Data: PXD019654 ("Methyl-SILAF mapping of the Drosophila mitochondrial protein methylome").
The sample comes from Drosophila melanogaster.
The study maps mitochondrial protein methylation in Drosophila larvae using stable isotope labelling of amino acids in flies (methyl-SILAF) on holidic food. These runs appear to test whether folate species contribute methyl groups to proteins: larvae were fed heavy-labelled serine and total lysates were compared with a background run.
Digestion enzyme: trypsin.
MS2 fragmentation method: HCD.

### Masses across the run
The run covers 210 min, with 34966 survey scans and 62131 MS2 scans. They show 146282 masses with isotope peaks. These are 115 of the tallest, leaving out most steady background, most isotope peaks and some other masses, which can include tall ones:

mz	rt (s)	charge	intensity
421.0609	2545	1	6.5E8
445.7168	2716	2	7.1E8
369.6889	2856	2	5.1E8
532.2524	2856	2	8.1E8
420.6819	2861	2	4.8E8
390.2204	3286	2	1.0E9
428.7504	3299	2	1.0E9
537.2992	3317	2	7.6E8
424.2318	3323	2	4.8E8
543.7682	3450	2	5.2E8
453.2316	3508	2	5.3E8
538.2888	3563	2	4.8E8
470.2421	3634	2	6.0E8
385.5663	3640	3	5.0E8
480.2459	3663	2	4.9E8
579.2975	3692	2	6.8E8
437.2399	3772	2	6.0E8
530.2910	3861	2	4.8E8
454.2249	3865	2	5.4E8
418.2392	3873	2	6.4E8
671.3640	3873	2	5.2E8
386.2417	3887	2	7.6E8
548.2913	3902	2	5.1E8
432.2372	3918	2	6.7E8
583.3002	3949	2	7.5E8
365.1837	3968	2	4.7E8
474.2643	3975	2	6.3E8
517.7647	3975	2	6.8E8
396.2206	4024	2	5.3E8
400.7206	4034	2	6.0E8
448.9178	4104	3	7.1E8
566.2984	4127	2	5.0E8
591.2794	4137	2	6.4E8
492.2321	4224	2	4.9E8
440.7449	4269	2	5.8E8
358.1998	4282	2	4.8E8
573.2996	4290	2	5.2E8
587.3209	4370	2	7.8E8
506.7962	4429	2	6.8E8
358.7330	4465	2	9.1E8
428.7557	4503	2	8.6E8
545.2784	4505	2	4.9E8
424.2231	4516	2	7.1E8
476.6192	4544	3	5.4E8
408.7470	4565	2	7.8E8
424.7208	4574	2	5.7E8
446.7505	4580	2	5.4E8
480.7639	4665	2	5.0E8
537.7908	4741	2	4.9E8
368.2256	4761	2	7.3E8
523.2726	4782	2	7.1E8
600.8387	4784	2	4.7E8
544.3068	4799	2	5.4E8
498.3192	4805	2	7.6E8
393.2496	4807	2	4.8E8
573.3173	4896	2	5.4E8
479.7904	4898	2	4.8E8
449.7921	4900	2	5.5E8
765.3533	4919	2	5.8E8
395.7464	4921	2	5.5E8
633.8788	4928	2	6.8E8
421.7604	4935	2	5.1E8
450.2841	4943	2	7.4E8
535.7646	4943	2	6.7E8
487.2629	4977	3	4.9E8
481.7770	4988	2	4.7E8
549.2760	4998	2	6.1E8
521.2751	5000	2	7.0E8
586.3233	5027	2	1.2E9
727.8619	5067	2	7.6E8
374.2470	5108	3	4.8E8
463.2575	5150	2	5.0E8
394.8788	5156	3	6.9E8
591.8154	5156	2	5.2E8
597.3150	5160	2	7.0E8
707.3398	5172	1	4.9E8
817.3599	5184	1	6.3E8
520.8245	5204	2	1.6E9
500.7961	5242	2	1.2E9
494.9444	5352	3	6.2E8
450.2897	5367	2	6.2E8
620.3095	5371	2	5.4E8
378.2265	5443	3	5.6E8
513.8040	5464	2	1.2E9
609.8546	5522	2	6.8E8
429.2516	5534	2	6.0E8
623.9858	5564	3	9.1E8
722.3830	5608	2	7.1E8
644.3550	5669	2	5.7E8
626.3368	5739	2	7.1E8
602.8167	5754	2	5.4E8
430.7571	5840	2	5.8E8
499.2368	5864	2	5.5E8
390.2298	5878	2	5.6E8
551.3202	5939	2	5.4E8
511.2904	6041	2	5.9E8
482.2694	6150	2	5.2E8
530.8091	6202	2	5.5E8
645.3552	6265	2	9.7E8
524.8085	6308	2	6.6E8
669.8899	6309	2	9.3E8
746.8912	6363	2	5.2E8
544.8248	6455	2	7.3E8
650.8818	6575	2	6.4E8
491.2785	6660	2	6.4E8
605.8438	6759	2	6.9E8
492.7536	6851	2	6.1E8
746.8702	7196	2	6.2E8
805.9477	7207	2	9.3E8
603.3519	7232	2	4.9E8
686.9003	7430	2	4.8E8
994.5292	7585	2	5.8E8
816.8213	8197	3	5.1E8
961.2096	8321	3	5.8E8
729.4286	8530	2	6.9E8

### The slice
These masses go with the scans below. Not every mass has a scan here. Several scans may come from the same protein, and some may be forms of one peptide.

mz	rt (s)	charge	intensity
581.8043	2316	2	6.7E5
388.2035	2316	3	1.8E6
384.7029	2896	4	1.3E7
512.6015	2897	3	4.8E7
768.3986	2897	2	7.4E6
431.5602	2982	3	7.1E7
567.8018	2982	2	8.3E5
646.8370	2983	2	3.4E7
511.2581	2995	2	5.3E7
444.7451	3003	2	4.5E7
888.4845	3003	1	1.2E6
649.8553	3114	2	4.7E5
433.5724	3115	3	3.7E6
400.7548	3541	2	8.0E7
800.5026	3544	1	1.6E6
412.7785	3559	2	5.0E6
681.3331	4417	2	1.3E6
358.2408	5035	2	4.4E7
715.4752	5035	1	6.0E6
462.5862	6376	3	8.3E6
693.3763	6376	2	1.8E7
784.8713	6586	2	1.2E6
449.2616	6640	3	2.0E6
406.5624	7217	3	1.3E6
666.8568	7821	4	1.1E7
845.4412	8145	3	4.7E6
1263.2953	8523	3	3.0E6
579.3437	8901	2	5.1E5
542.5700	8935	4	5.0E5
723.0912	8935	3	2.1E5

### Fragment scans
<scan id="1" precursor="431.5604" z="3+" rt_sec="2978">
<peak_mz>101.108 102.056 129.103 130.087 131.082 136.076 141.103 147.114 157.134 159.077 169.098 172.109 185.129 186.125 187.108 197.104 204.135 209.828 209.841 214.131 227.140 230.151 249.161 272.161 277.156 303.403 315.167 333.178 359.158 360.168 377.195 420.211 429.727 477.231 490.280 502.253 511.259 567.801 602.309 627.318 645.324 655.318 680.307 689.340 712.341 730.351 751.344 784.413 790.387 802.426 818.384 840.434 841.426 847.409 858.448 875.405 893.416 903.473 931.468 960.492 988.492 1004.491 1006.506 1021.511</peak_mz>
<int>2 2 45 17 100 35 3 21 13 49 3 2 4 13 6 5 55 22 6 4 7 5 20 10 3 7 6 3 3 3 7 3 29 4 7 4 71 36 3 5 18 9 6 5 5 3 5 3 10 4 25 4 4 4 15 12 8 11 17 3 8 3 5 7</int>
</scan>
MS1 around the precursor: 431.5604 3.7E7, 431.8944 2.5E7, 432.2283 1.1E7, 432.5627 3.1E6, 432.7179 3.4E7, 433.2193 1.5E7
Peak annotations:
101.11  immonium K
102.06  immonium E
129.10  y1-H2O+
130.09  y1-NH3+
131.08  a2+
136.08  immonium Y
141.10  PA-CO internal
147.11  y1+
157.13  AL-CO internal
159.08  b2+
169.10  PA internal
185.13  AL internal
186.13  y2-H2O+
187.11  y2-NH3+
204.14  y2+
214.13  GR internal
249.16  LY-CO internal
272.16  b3+
277.16  LY internal
315.17  y3-H2O+
333.18  y3+
377.20  YGR internal
420.21  y4+
429.73  y9++
477.23  y5+
490.28  LYGR internal
502.25  y10-H2O++
511.26  y10++
567.80  y11++
627.32  y7-H2O+
645.32  y7+
840.43  y9-H2O+
841.43  y9-NH3+
858.45  y9+
960.49  b10+
1004.49  y10-NH3+
1021.51  y10+
Call: SALYGRPAGSEGK
Confidence in the match: 0.99
Other possibilities: nothing close
From: NADH dehydrogenase [ubiquinone] 1 beta subcomplex subunit 1 (ND-MNLL, Q9W3N7)

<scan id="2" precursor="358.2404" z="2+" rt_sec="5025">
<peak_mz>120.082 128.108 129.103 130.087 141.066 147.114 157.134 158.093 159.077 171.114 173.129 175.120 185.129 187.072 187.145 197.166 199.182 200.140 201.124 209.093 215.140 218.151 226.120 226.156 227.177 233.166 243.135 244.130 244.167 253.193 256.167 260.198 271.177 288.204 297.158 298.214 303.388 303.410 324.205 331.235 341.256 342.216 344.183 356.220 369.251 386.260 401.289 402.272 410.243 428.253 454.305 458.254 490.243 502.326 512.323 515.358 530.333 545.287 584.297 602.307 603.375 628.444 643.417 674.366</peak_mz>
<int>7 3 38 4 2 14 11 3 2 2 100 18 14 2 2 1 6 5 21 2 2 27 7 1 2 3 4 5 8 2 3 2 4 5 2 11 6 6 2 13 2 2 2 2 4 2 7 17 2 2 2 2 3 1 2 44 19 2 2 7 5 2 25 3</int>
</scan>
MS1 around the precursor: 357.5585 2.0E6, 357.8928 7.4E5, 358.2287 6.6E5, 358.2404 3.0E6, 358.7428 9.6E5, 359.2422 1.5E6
Peak annotations:
129.10  y1-H2O+
130.09  y1-NH3+
147.11  y1+
173.13  a2+
199.18  LL-CO internal
200.14  y2-H2O+
201.12  b2+
218.15  y2+
227.18  LL internal
256.17  AIA internal
298.21  LLA internal
331.24  y3+
369.25  LAIA internal
402.27  y4+
515.36  y5+
628.44  y6+
Call: SLLAIAK
Confidence in the match: 0.99
Other possibilities: nothing close
From: SD03319p (Stoml2, Q8T3K9)
Another precursor seems to contribute: LADKLEIIR (3+), giving y1+ 175.12, b2+ 185.13, y2+ 288.20, y3+ 401.29, b4+ 428.25, y4+ 530.33, y5+ 643.42

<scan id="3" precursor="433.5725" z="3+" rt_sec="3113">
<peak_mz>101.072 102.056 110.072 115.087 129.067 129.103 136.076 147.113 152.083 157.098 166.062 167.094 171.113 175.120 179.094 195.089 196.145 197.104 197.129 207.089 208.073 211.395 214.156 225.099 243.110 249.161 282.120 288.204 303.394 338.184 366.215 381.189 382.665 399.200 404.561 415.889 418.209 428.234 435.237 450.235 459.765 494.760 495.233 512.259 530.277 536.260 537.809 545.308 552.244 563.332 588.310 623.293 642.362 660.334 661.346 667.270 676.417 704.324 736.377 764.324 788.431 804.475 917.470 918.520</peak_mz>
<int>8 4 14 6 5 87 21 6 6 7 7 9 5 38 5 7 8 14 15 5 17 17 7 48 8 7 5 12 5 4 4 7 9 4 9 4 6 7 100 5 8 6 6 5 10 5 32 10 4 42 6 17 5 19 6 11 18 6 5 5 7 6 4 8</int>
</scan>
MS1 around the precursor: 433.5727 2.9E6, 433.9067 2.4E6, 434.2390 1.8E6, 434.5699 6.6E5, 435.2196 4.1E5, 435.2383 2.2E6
Peak annotations:
101.07  immonium Q
110.07  immonium H
129.10  GV-CO internal
136.08  immonium Y
157.10  GV internal
167.09  HG-CO internal
175.12  y1+
195.09  HG internal
197.10  a2+
207.09  b2-H2O+
225.10  b2+
243.11  NQ internal
282.12  b3+
338.18  y2+
381.19  b4+
399.20  GVNQ internal
404.56  y10+++
418.21  y3-NH3+
435.24  y3+
459.77  y7++
495.23  b5+
537.81  y9++
563.33  y4+
623.29  b6+
676.42  y5+
736.38  b7+
804.48  y6+
918.52  y7+
Call: SHGVNQLKPYR
Confidence in the match: 0.99
Other possibilities: nothing close
From: Large ribosomal subunit protein eL15 (RpL15, O17445)

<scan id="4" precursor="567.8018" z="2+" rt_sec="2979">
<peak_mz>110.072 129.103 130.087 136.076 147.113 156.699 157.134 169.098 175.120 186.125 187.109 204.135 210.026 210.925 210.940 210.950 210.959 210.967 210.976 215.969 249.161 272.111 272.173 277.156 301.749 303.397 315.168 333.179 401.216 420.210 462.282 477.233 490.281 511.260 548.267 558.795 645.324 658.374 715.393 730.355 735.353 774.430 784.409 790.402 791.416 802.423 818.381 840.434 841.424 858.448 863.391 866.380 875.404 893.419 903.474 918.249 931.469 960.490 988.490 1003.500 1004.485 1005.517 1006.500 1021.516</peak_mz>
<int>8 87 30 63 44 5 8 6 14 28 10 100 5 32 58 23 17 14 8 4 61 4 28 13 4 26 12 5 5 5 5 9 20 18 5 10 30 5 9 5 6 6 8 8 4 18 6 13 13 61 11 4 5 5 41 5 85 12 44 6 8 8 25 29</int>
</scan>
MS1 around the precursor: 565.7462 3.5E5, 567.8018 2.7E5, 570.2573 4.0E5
Relative to scan 1, this peptide measures about 158.07 Da lighter. The two peak together, so the shorter may have broken off the longer in the ion source. The peaks in common include that scan's y2+, y3+, y4+, y5+, y7+, y9+, y10+ and y10++. Moved by the same mass: that scan's b10+ to 802.42 (b8+ here).
Peak annotations:
129.10  y1-H2O+
130.09  y1-NH3+
136.08  immonium Y
147.11  y1+
169.10  PA internal
186.13  y2-H2O+
187.11  y2-NH3+
204.14  y2+
249.16  a2+
277.16  b2+
315.17  y3-H2O+
333.18  y3+
401.22  y8++
420.21  y4+
462.28  a4+
477.23  y5+
490.28  b4+
511.26  y10++
548.27  y6+
558.80  parent-H2O++
645.32  y7+
658.37  b6+
715.39  b7+
774.43  a8+
784.41  b8-H2O+
802.42  b8+
840.43  y9-H2O+
841.42  y9-NH3+
858.45  y9+
903.47  a9+
931.47  b9+
960.49  a10+
988.49  b10+
1003.50  y10-H2O+
1004.49  y10-NH3+
1021.52  y10+
Call: LYGRPAGSEGK
Confidence in the match: 0.99
Other possibilities: nothing close
From: NADH dehydrogenase [ubiquinone] 1 beta subcomplex subunit 1 (ND-MNLL, Q9W3N7)

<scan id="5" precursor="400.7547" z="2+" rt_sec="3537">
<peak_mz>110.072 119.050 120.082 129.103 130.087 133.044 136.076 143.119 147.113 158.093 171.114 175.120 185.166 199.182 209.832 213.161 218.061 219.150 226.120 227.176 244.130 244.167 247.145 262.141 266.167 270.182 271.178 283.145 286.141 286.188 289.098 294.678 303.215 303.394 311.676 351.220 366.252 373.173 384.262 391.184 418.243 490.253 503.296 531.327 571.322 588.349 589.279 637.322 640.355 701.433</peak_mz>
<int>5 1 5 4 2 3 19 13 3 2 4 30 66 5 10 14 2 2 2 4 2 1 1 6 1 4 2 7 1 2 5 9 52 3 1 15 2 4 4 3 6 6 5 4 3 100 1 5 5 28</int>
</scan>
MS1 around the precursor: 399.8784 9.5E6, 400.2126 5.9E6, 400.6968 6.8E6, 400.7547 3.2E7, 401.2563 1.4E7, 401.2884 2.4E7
Peak annotations:
143.12  LG-CO internal
158.09  y1-NH3+
171.11  LG internal
175.12  y1+
185.17  a2+
213.16  b2+
244.13  DK internal
266.17  y4++
270.18  b3+
286.14  GLD internal
286.19  y2-NH3+
294.68  y5++
303.22  y2+
351.22  y6++
418.24  y3+
531.33  y4+
571.32  y5-NH3+
588.35  y5+
701.43  y6+
Call: VLGLDKR
Confidence in the match: 0.99
Other possibilities: nothing close
From: NADH dehydrogenase [ubiquinone] 1 beta subcomplex subunit 1 (ND-MNLL, Q9W3N7)

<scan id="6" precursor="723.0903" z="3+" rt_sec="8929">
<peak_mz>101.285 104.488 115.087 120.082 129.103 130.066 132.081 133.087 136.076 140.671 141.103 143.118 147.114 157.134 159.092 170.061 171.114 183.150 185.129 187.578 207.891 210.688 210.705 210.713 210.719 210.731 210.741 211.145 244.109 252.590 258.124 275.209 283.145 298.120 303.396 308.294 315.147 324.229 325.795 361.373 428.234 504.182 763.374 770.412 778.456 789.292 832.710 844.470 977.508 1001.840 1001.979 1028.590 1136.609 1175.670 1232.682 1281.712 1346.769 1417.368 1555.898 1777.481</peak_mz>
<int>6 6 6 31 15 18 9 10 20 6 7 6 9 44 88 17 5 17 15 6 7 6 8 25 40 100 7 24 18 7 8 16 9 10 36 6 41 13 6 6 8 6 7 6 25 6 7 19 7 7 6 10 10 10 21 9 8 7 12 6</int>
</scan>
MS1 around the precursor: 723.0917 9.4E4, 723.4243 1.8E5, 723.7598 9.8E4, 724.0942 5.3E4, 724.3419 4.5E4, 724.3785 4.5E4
Peak annotations:
120.08  immonium F
129.10  y1-H2O+
147.11  y1+
157.13  a2+
159.09  immonium W
185.13  b2+
275.21  y2+
315.15  WGA internal
324.23  LPL internal
428.23  b4+
778.46  y14++
844.47  y7+
1028.59  y9+
1175.67  y10+
1232.68  y11+
1555.90  y14+
Call: ALWGALPLLGFAIGHFLDKK
Confidence in the match: 0.90
Other possibilities: nothing close
From: NADH dehydrogenase [ubiquinone] 1 beta subcomplex subunit 1 (ND-MNLL, Q9W3N7)

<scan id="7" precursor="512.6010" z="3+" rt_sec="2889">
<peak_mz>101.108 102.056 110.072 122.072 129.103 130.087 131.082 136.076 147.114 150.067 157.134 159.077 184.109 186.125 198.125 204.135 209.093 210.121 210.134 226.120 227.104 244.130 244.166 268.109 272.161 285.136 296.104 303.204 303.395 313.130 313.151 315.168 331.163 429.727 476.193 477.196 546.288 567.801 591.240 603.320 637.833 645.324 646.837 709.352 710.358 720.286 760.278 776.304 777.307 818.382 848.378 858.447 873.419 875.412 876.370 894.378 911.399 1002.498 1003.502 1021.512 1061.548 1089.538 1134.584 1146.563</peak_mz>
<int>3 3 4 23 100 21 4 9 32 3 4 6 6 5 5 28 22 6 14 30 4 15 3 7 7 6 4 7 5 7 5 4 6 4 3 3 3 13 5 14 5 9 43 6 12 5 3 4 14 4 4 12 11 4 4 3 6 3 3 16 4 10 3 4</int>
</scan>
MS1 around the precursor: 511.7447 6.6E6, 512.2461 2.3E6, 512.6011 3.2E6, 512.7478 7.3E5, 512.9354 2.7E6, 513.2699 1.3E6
Against scan 1, this peptide measures about 243.12 Da heavier. The peaks in common include that scan's y1+, y2+, y7+, y9+, y9++, y10+ and y11++.
Peak annotations:
101.11  immonium K
102.06  immonium E
129.10  y1-H2O+
130.09  y1-NH3+
131.08  SA-CO internal
136.08  immonium Y
147.11  y1+
159.08  SA internal
186.13  y2-H2O+
204.14  y2+
226.12  b2-H2O+
227.10  b2-NH3+
244.13  b2+
272.16  SAL internal
313.15  b3-H2O+
315.17  y3-H2O+
331.16  b3+
429.73  y9++
567.80  y11++
603.32  y12++
637.83  y13-H2O++
645.32  y7+
646.84  y13++
858.45  y9+
1003.50  y10-H2O+
1021.51  y10+
Call: DKSALYGRPAGSEGK
Confidence in the match: 0.99
Other possibilities: nothing close
From: NADH dehydrogenase [ubiquinone] 1 beta subcomplex subunit 1 (ND-MNLL, Q9W3N7)

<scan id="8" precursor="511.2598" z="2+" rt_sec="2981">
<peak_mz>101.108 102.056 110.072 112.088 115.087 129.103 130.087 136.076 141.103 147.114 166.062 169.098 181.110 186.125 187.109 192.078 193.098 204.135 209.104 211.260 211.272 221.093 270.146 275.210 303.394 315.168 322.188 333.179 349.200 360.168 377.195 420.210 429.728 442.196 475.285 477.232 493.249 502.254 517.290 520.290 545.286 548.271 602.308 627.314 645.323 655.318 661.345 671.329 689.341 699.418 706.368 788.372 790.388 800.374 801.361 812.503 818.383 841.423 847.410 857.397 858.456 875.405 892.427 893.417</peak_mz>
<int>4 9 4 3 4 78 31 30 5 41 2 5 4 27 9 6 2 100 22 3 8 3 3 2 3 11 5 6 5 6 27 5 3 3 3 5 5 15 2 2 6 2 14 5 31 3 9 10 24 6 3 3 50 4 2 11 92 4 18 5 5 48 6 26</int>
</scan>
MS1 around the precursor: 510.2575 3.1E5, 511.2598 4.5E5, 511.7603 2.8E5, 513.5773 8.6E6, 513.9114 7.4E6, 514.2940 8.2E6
Compared with scan 4, this peptide measures about 113.08 Da lighter. Shared peaks include scan 4's y1+, y2+, y3+, y4+, y5+, y6+ and y7+. Shifted by that mass: scan 4's b4+ to 377.20 (b3+ here), b6+ to 545.29 (b5+ here), b7+ to 602.31 (b6+ here), b8+ to 689.34 (b7+ here), b9+ to 818.38 (b8+ here).
Peak annotations:
101.11  immonium K
102.06  immonium E
112.09  immonium R-NH3
129.10  y1-H2O+
130.09  y1-NH3+
136.08  immonium Y
141.10  PA-CO internal
147.11  y1+
169.10  PA internal
186.13  y2-H2O+
187.11  y2-NH3+
193.10  a2+
204.14  y2+
221.09  b2+
315.17  y3-H2O+
333.18  y3+
349.20  a3+
360.17  b3-NH3+
377.20  b3+
420.21  y4+
429.73  y9++
442.20  PAGSE internal
477.23  y5+
502.25  parent-H2O++
517.29  a5+
545.29  b5+
548.27  y6+
602.31  b6+
627.31  y7-H2O+
645.32  y7+
661.35  a7+
671.33  b7-H2O+
689.34  b7+
790.39  a8+
800.37  b8-H2O+
801.36  b8-NH3+
818.38  b8+
841.42  y9-NH3+
847.41  a9+
857.40  b9-H2O+
875.41  b9+
Call: YGRPAGSEGK
Confidence in the match: 0.99
Other possibilities: nothing close
From: NADH dehydrogenase [ubiquinone] 1 beta subcomplex subunit 1 (ND-MNLL, Q9W3N7)

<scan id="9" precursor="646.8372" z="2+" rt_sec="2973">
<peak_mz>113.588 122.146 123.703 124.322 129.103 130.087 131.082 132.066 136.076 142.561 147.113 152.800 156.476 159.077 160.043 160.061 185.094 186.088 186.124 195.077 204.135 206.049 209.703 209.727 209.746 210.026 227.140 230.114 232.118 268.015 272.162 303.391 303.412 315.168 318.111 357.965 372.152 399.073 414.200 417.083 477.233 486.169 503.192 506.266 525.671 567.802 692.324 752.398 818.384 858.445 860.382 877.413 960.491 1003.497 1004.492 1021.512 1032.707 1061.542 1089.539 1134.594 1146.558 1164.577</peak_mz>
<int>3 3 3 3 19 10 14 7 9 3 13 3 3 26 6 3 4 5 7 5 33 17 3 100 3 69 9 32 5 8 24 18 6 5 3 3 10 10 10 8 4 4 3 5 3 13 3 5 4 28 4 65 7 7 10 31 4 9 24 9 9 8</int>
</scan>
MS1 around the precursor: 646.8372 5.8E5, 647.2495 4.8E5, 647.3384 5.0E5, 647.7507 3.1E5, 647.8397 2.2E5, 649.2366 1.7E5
The same neutral mass as scan 1, at another charge and at about the same time. The peaks in common include that scan's b3+, b10+, y1+, y2+, y5+, y9+, y10+ and y11++.
Peak annotations:
129.10  y1-H2O+
130.09  y1-NH3+
131.08  a2+
136.08  immonium Y
147.11  y1+
159.08  b2+
186.12  y2-H2O+
204.14  y2+
272.16  b3+
315.17  y3-H2O+
477.23  y5+
567.80  y11++
858.45  y9+
960.49  b10+
1003.50  y10-H2O+
1004.49  y10-NH3+
1021.51  y10+
1061.54  a11+
1089.54  b11+
1134.59  y11+
1146.56  b12+
Call: SALYGRPAGSEGK
Confidence in the match: 0.99
Other possibilities: nothing close
From: NADH dehydrogenase [ubiquinone] 1 beta subcomplex subunit 1 (ND-MNLL, Q9W3N7)

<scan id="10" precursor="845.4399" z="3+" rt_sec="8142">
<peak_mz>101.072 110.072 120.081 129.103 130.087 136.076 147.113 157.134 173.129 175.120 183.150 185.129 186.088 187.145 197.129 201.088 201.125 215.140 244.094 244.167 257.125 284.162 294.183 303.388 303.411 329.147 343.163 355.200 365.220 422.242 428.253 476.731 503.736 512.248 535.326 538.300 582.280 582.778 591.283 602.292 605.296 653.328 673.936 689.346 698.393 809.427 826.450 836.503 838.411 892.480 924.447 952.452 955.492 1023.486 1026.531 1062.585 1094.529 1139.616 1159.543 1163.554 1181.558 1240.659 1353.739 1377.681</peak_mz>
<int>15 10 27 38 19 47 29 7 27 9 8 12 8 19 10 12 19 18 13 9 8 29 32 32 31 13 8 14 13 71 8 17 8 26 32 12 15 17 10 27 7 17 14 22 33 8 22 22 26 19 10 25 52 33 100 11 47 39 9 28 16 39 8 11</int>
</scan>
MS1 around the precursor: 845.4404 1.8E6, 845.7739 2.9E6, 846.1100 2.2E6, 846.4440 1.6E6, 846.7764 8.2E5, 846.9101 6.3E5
Peak annotations:
101.07  immonium Q
110.07  immonium H
120.08  immonium F
129.10  y1-H2O+
130.09  y1-NH3+
136.08  immonium Y
147.11  y1+
157.13  LA-CO internal
173.13  a2+
185.13  LA internal
186.09  GQ internal
187.15  LT-CO internal
197.13  LT-H2O internal
201.09  AE internal
201.13  b2+
215.14  LT internal
257.13  NAA internal
294.18  y2+
329.15  AEQ internal
365.22  y3+
422.24  y4+
476.73  b9++
503.74  b10-NH3++
512.25  b10++
535.33  y5+
538.30  b5+
582.28  b12-H2O++
582.78  b12-H2O++ M+1
591.28  b12++
653.33  b6+
689.35  b14-H2O++
698.39  y6+
809.43  y7-NH3+
826.45  y7+
838.41  b8+
952.45  b9+
955.49  y8+
1023.49  b10+
1026.53  y9+
1094.53  b11+
1139.62  y10+
1163.55  b12-H2O+
1181.56  b12+
1240.66  y11+
1353.74  y12+
1377.68  b14-H2O+
Call: SLSHLDGQNAASLTLAEQYIGAFK
Confidence in the match: 0.99
Other possibilities: nothing close
From: SD03319p (Stoml2, Q8T3K9)

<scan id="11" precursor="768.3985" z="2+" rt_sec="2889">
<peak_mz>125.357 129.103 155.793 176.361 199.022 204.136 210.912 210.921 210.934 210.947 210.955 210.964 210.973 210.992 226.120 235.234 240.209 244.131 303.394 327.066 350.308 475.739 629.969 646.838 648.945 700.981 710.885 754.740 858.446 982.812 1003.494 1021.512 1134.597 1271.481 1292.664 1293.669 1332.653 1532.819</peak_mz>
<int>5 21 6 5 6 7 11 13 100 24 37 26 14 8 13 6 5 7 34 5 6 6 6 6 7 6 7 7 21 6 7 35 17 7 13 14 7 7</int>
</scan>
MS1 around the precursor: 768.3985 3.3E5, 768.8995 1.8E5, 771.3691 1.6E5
The same neutral mass as scan 7, at another charge and at about the same time. Recurring here: scan 7's b2+, y2+, y9+, y10+ and y13++.
Peak annotations:
129.10  y1-H2O+
204.14  y2+
226.12  b2-H2O+
244.13  b2+
646.84  y13++
710.89  y14++
858.45  y9+
1003.49  y10-H2O+
1021.51  y10+
1134.60  y11+
1292.66  y13+
1293.67  y13+ M+1
1332.65  b13+
Call: DKSALYGRPAGSEGK
Confidence in the match: 0.90
Other possibilities: nothing close
From: NADH dehydrogenase [ubiquinone] 1 beta subcomplex subunit 1 (ND-MNLL, Q9W3N7)

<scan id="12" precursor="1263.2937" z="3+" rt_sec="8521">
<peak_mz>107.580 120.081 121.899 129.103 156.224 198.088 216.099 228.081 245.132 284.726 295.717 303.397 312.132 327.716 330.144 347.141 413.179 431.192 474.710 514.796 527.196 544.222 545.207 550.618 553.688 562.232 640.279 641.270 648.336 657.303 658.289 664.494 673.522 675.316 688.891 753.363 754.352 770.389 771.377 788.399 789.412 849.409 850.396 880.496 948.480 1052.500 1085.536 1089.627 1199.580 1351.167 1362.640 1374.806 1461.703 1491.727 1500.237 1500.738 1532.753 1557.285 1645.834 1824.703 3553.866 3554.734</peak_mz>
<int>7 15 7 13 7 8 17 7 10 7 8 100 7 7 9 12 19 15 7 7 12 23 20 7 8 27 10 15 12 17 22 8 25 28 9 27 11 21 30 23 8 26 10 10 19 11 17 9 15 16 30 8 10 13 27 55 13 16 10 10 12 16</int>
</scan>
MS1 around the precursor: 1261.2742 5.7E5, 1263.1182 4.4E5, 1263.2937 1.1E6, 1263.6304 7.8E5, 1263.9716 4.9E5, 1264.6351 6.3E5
Peak annotations:
120.08  immonium F
129.10  y1-H2O+
198.09  b2-H2O+
216.10  b2+
245.13  MI internal
312.13  b3-H2O+
330.14  b3+
347.14  NTM internal
413.18  b4-H2O+
431.19  b4+
544.22  b5-H2O+
545.21  b5-NH3+
562.23  b5+
648.34  y6+
657.30  b6-H2O+
658.29  b6-NH3+
675.32  b6+
770.39  b7-H2O+
771.38  b7-NH3+
788.40  b7+
849.41  y8+
948.48  y9+
1085.54  y10+
1199.58  y11+
1351.17  y26++
1362.64  y12+
1461.70  y13+
1491.73  y29-H2O++
1500.74  y29++
1532.75  y14+
1557.29  y30++
1645.83  y15+
3554.73  y34-H2O+
Call: TNNTMILPSN(deam)PGDVNGFVAQALAVYNHVSNSNQATK
Confidence in the match: 0.55
Other possibilities: TNNTMILPSNPGDVNGFVAQALAVYNHVSNSNQATK picked at isotope +1 (confidence 0.20); TNNTMILPSNPGDVN(deam)GFVAQALAVYNHVSNSNQATK (confidence 0.15)
The extra dalton could be deamidation or an isotope peak.
From: SD03319p (Stoml2, Q8T3K9)

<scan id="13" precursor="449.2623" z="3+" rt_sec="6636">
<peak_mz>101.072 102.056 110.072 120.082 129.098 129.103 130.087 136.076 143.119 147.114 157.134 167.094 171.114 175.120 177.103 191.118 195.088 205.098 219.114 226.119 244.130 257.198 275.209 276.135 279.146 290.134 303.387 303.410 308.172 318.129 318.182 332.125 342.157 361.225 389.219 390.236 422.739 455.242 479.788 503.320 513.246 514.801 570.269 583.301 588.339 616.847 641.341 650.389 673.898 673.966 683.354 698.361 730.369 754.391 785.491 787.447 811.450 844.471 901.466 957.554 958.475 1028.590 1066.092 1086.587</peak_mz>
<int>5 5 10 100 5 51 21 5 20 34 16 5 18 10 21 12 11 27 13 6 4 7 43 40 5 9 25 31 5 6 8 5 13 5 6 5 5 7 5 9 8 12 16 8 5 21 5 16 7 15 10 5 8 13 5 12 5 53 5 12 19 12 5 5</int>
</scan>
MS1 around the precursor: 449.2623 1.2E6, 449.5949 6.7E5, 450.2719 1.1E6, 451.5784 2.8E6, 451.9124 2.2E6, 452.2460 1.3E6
Compared with scan 6, this peptide measures about 821.48 Da lighter. Shared peaks include scan 6's y1+, y2+, y7+ and y9+.
Peak annotations:
110.07  immonium H
120.08  immonium F
129.10  y1-H2O+
130.09  y1-NH3+
143.12  a2+
147.11  y1+
167.09  GH-CO internal
171.11  b2+
177.10  GF-CO internal
191.12  FA-CO internal
195.09  GH internal
205.10  GF internal
219.11  FA internal
244.13  DK internal
257.20  y2-H2O+
275.21  y2+
276.14  GFA internal
308.17  IGH internal
318.18  b3+
342.16  GHF internal
361.23  a4+
389.22  b4+
390.24  y3+
422.74  y7++
455.24  IGHF internal
503.32  y4+
513.25  HFLD internal
514.80  y9++
588.34  y10++
616.85  y11++
650.39  y5+
787.45  y6+
844.47  y7+
957.55  y8+
1028.59  y9+
Call: LGFAIGHFLDKK
Confidence in the match: 0.99
Other possibilities: nothing close
From: NADH dehydrogenase [ubiquinone] 1 beta subcomplex subunit 1 (ND-MNLL, Q9W3N7)

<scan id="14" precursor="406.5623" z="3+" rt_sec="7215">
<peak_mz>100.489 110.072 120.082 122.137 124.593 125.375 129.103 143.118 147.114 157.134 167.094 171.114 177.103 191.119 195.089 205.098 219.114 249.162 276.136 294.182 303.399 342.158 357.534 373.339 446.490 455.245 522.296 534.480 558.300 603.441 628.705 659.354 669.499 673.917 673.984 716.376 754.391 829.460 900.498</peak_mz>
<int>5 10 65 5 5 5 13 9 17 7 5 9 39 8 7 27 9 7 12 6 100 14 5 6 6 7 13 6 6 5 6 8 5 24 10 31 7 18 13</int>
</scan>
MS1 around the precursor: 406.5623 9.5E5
Compared with scan 13, this peptide measures about 128.10 Da lighter. The peaks in common include that scan's b2+ and y1+. Shifted by that mass: scan 13's y5+ to 522.30 (y4+ here), y6+ to 659.35 (y5+ here), y7+ to 716.38 (y6+ here), y8+ to 829.46 (y7+ here), y9+ to 900.50 (y8+ here).
Peak annotations:
110.07  immonium H
120.08  immonium F
129.10  y1-H2O+
143.12  a2+
147.11  y1+
171.11  b2+
276.14  GFA internal
342.16  GHF internal
455.25  IGHF internal
522.30  y4+
659.35  y5+
716.38  y6+
829.46  y7+
900.50  y8+
Call: LGFAIGHFLDK
Confidence in the match: 0.99
Other possibilities: nothing close
From: NADH dehydrogenase [ubiquinone] 1 beta subcomplex subunit 1 (ND-MNLL, Q9W3N7)

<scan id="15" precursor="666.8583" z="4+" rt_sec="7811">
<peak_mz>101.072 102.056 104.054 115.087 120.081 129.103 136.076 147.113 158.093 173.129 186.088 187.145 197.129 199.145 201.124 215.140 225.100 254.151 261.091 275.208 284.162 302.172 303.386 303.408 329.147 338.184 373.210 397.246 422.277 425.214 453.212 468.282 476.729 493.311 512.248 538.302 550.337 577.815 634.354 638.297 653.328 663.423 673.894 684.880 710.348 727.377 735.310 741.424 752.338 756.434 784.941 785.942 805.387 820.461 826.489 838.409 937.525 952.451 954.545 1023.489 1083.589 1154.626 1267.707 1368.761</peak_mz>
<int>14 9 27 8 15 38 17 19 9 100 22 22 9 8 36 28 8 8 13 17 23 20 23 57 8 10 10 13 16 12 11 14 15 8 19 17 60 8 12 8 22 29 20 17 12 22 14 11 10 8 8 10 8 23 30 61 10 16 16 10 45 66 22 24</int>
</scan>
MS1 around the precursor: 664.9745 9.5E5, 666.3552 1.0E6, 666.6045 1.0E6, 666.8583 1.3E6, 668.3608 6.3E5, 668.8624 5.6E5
Peak annotations:
101.07  immonium Q
102.06  immonium E
120.08  immonium F
129.10  y1-H2O+
136.08  immonium Y
147.11  y1+
158.09  GQ-CO internal
173.13  a2+
186.09  GQ internal
187.15  LT-CO internal
197.13  LT-H2O internal
201.12  b2+
215.14  LT internal
225.10  SH internal
275.21  y2+
284.16  SLT-H2O internal
302.17  SLT internal
329.15  AEQ internal
338.18  LSH internal
373.21  ASLT internal
422.28  y3+
425.21  b4+
453.21  SHLD internal
476.73  b9++
493.31  y4+
512.25  b10++
538.30  b5+
550.34  y5+
577.82  y10++
634.35  y11++
653.33  b6+
663.42  y6+
684.88  y12++
710.35  b7+
741.42  y13++
784.94  y14++
820.46  y15++
826.49  y7+
838.41  b8+
937.53  y8-NH3+
952.45  b9+
954.55  y8+
1023.49  b10+
1083.59  y9+
1154.63  y10+
1267.71  y11+
1368.76  y12+
Call: SLSHLDGQNAASLTLAEQYIGAFKK picked at isotope +2
Confidence in the match: 0.99
Other possibilities: nothing close
From: SD03319p (Stoml2, Q8T3K9)

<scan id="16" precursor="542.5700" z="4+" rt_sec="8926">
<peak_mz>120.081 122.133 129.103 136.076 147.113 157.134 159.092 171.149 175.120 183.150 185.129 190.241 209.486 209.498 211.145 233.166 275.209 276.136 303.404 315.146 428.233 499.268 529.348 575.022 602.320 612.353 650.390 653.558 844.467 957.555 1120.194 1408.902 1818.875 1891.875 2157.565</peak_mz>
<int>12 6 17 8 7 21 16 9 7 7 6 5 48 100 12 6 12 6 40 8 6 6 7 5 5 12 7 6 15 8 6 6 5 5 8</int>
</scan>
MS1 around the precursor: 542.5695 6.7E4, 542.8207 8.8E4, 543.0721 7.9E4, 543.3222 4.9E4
Same neutral mass as scan 6, in a different charge state and at about the same time. The peaks in common include scan 6's b2+, b4+, y1+, y2+ and y7+.
Peak annotations:
120.08  immonium F
129.10  y1-H2O+
147.11  y1+
157.13  a2+
159.09  immonium W
185.13  b2+
275.21  y2+
276.14  GFA internal
315.15  WGA internal
428.23  b4+
499.27  b5+
612.35  b6+
650.39  y5+
844.47  y7+
957.56  y8+
Call: ALWGALPLLGFAIGHFLDKK
Confidence in the match: 0.90
Other possibilities: nothing close
From: NADH dehydrogenase [ubiquinone] 1 beta subcomplex subunit 1 (ND-MNLL, Q9W3N7)

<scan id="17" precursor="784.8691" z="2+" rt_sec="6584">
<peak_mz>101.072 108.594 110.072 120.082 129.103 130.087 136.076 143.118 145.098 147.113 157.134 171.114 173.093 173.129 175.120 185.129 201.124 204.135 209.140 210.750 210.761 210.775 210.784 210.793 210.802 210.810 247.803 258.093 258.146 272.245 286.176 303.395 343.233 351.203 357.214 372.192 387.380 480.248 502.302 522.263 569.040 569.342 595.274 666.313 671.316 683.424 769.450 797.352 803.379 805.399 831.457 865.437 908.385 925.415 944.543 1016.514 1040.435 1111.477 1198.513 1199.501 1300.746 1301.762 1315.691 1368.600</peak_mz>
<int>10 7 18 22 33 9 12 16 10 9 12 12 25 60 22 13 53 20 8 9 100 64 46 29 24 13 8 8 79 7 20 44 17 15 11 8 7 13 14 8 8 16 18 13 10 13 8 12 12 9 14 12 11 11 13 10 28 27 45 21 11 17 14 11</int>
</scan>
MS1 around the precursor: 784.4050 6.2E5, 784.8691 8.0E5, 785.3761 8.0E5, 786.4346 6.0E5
Peak annotations:
101.07  immonium Q
120.08  immonium F
129.10  y1-H2O+
130.09  y1-NH3+
147.11  y1+
173.13  a2+
201.12  b2+
204.14  y2+
258.15  b3+
351.20  y3+
480.25  y4+
595.27  y5+
666.31  y6+
797.35  y7+
908.39  y8-NH3+
925.42  y8+
1040.44  y9+
1111.48  y10+
1198.51  y11+
Call: SLGLSADQMADEFGK
Confidence in the match: 0.99
Other possibilities: nothing close
From: 6-phosphogluconate dehydrogenase, decarboxylating (Pgd, P41572)

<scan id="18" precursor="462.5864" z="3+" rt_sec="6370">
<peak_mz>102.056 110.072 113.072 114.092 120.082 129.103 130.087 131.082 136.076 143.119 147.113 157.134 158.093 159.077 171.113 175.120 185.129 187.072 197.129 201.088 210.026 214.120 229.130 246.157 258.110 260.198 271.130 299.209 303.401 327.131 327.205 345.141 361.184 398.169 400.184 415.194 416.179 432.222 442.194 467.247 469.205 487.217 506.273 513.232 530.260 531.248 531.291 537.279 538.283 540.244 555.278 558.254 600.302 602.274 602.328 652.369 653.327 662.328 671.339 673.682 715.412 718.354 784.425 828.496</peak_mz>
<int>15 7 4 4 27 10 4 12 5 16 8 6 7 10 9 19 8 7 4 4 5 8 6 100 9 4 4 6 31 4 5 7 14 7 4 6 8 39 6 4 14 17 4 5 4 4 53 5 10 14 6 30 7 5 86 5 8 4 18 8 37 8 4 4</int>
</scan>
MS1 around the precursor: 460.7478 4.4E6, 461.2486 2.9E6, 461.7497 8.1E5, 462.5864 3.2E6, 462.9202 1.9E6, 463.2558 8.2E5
Peak annotations:
102.06  immonium E
131.08  a2+
143.12  AV-CO internal
157.13  AI-CO internal
158.09  y1-NH3+
159.08  b2+
171.11  AV internal
175.12  y1+
185.13  AI internal
187.07  GE internal
201.09  EA internal
214.12  AAA internal
229.13  y2-NH3+
246.16  y2+
258.11  GEA internal
327.13  b4-H2O+
327.21  AAAI internal
345.14  b4+
361.18  y3+
398.17  b5-H2O+
415.19  y4-NH3+
416.18  b5+
432.22  y4+
469.21  b6-H2O+
487.22  b6+
530.26  a7+
531.29  y5+
540.24  b7-H2O+
558.25  b7+
602.33  y6+
653.33  b8-H2O+
671.34  b8+
715.41  y7+
784.43  b9+
828.50  y8+
Call: ASGEAAAIIAVADAR
Confidence in the match: 0.99
Other possibilities: nothing close
From: SD03319p (Stoml2, Q8T3K9)

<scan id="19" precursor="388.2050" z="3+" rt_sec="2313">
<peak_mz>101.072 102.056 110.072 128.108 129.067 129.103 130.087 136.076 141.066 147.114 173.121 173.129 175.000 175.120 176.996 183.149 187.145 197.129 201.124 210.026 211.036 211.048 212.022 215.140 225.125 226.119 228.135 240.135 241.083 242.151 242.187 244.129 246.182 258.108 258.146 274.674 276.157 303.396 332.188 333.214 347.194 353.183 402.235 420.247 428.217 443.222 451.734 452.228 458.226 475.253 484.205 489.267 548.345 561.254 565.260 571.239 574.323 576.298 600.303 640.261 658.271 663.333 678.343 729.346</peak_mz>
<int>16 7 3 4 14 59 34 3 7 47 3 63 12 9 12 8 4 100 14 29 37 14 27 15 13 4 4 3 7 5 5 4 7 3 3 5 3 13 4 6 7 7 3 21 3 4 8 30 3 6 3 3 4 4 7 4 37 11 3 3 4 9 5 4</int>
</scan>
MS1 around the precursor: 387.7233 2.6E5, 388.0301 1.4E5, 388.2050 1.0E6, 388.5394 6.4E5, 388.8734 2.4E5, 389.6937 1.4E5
Peak annotations:
101.07  immonium Q
102.06  a1+
129.10  y1-H2O+
130.09  y1-NH3+
147.11  y1+
215.14  a2+
225.13  b2-H2O+
246.18  y2+
274.67  y5++
332.19  y6++
333.21  y3+
353.18  b3-H2O+
402.24  y4-H2O+
420.25  y4+
451.73  y8-H2O++
452.23  y8-NH3++
548.35  y5+
Call: ELQEDKSSVK
Confidence in the match: 0.99
Other possibilities: nothing close
From: SD03319p (Stoml2, Q8T3K9)

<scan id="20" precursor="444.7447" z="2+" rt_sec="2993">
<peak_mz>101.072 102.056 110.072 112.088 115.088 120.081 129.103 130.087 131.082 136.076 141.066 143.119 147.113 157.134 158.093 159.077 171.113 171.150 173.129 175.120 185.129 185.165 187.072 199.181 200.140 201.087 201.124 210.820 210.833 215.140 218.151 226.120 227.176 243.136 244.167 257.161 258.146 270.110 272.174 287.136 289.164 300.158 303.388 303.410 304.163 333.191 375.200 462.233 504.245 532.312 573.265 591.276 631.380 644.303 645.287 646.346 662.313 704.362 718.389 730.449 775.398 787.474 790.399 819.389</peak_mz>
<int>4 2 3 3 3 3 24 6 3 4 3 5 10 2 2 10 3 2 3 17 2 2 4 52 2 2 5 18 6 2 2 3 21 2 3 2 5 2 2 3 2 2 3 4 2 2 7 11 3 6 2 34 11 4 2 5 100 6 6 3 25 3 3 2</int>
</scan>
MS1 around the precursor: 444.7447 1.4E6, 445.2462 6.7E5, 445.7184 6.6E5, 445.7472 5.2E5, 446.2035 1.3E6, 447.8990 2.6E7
Peak annotations:
102.06  immonium E
112.09  immonium R-NH3
131.08  AS-CO internal
141.07  AS-H2O internal
157.13  LA-CO internal
158.09  y1-NH3+
159.08  AS internal
175.12  y1+
185.13  LA internal
199.18  a2+
201.09  EA internal
227.18  b2+
287.14  y2-NH3+
304.16  y2+
375.20  y3+
504.25  y4+
573.27  y5-H2O+
591.28  y5+
644.30  y6-H2O+
645.29  y6-NH3+
662.31  y6+
775.40  y7+
Call: ILASEAER
Confidence in the match: 0.99
Other possibilities: nothing close
From: SD03319p (Stoml2, Q8T3K9)

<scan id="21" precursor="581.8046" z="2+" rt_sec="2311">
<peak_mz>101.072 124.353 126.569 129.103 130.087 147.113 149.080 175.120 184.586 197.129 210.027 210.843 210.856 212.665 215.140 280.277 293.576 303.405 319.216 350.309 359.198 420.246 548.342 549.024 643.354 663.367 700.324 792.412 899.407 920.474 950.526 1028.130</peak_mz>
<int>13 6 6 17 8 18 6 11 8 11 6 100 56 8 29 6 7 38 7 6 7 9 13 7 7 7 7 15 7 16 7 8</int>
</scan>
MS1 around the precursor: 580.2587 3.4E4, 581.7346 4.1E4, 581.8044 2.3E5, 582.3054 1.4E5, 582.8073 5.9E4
Same neutral mass as scan 19, in a different charge state and at about the same time. Recurring here: scan 19's y1+, y4+ and y5+.
Peak annotations:
101.07  immonium Q
129.10  y1-H2O+
130.09  y1-NH3+
147.11  y1+
215.14  a2+
420.25  y4+
548.34  y5+
663.37  y6+
792.41  y7+
899.41  b8-H2O+
920.47  y8+
Call: ELQEDKSSVK
Confidence in the match: 0.99
Other possibilities: nothing close
From: SD03319p (Stoml2, Q8T3K9)

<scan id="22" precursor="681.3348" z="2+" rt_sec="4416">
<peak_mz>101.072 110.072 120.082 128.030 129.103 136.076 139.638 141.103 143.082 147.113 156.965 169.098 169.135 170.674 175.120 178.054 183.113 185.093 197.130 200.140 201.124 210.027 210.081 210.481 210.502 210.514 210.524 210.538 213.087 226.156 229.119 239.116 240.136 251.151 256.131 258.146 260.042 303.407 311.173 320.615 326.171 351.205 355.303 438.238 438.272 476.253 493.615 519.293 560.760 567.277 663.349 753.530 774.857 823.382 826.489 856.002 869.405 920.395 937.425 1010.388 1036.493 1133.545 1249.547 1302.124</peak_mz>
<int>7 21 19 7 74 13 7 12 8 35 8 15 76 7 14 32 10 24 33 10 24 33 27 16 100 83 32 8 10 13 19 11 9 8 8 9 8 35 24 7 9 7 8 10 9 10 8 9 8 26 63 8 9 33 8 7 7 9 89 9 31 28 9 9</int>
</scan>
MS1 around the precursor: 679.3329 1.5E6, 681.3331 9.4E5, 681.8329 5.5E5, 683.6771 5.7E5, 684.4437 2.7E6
Peak annotations:
101.07  immonium Q
120.08  immonium F
129.10  y1-H2O+
147.11  y1+
201.12  a2+
229.12  b2+
311.17  PVN internal
326.17  b3+
351.21  y3+
438.24  y4+
567.28  y10++
663.35  y6+
823.38  y7+
920.40  y8-NH3+
937.43  y8+
1036.49  y9+
1133.55  y10+
Call: IDPVNC(cam)PQSGFK
Confidence in the match: 0.99
Other possibilities: nothing close
From: RH24988p (anon-EST:ParkEST066, Q9VE40)

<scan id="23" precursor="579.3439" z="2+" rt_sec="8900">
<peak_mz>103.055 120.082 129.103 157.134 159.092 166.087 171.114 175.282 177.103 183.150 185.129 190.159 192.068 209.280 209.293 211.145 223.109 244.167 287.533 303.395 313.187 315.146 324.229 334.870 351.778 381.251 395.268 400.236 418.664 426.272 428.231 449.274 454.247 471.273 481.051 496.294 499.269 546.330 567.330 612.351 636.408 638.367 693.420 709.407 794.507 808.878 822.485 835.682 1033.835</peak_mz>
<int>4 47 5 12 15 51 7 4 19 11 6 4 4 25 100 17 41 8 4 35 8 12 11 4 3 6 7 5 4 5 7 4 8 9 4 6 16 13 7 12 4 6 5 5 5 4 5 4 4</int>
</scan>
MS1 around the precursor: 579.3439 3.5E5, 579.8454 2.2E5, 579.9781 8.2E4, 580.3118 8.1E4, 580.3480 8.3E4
Relative to scan 6, the neutral mass is about 1009.58 Da lighter. Shared peaks include that scan's b2+ and b4+. Shifted by that mass: that scan's y11+ to 223.11 (y2+ here), y14+ to 546.33 (y5+ here).
Peak annotations:
120.08  immonium F
157.13  a2+
159.09  immonium W
166.09  y1+
185.13  b2+
223.11  y2+
315.15  WGA internal
324.23  LPL internal
381.25  PLLG internal
395.27  ALPL internal
400.24  a4+
428.23  b4+
449.27  y4+
471.27  a5+
499.27  b5+
546.33  y5+
612.35  b6+
709.41  b7+
822.49  b8+
Call: ALWGALPLLGF
Confidence in the match: 0.99
Other possibilities: nothing close
From: NADH dehydrogenase [ubiquinone] 1 beta subcomplex subunit 1 (ND-MNLL, Q9W3N7)

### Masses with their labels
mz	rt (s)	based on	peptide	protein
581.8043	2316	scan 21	ELQEDKSSVK	Stoml2
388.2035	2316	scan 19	ELQEDKSSVK	Stoml2
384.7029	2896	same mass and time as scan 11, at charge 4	DKSALYGRPAGSEGK	ND-MNLL
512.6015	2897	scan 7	DKSALYGRPAGSEGK	ND-MNLL
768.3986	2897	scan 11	DKSALYGRPAGSEGK	ND-MNLL
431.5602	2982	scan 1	SALYGRPAGSEGK	ND-MNLL
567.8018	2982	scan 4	LYGRPAGSEGK	ND-MNLL
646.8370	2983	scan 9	SALYGRPAGSEGK	ND-MNLL
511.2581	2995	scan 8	YGRPAGSEGK	ND-MNLL
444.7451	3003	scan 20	ILASEAER	Stoml2
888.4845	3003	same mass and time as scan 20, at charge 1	ILASEAER	Stoml2
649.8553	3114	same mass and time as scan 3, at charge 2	SHGVNQLKPYR	RpL15
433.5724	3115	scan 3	SHGVNQLKPYR	RpL15
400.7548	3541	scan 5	VLGLDKR	ND-MNLL
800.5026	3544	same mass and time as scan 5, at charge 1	VLGLDKR	ND-MNLL
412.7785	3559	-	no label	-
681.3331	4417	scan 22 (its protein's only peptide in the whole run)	IDPVNC(cam)PQSGFK	anon-EST:ParkEST066 (rests on one peptide)
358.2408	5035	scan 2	SLLAIAK	Stoml2
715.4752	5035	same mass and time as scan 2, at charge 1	SLLAIAK	Stoml2
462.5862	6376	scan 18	ASGEAAAIIAVADAR	Stoml2
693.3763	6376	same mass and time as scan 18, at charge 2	ASGEAAAIIAVADAR	Stoml2
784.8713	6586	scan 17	SLGLSADQMADEFGK	Pgd
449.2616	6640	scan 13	LGFAIGHFLDKK	ND-MNLL
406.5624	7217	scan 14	LGFAIGHFLDK	ND-MNLL
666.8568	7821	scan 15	SLSHLDGQNAASLTLAEQYIGAFKK picked at isotope +2	Stoml2
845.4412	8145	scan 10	SLSHLDGQNAASLTLAEQYIGAFK	Stoml2
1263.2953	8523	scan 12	TNNTMILPSN(deam)PGDVNGFVAQALAVYNHVSNSNQATK (uncertain)	Stoml2
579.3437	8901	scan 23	ALWGALPLLGF	ND-MNLL
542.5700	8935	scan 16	ALWGALPLLGFAIGHFLDKK	ND-MNLL
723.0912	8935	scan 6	ALWGALPLLGFAIGHFLDKK	ND-MNLL

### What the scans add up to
- Scans 1, 4, 5, 6, 7, 8, 9, 11, 13, 14, 16 and 23: 9 peptides of NADH dehydrogenase [ubiquinone] 1 beta subcomplex subunit 1 (ND-MNLL, Q9W3N7). These scans cover residues 2-28 and 38-52 of its 56 residues.
- Scans 2, 10, 12, 15, 18, 19, 20 and 21: 7 peptides of SD03319p (Stoml2, Q8T3K9). These scans cover residues 234-241, 248-262, 265-296, 300-335 and 356-365 of its 369 residues.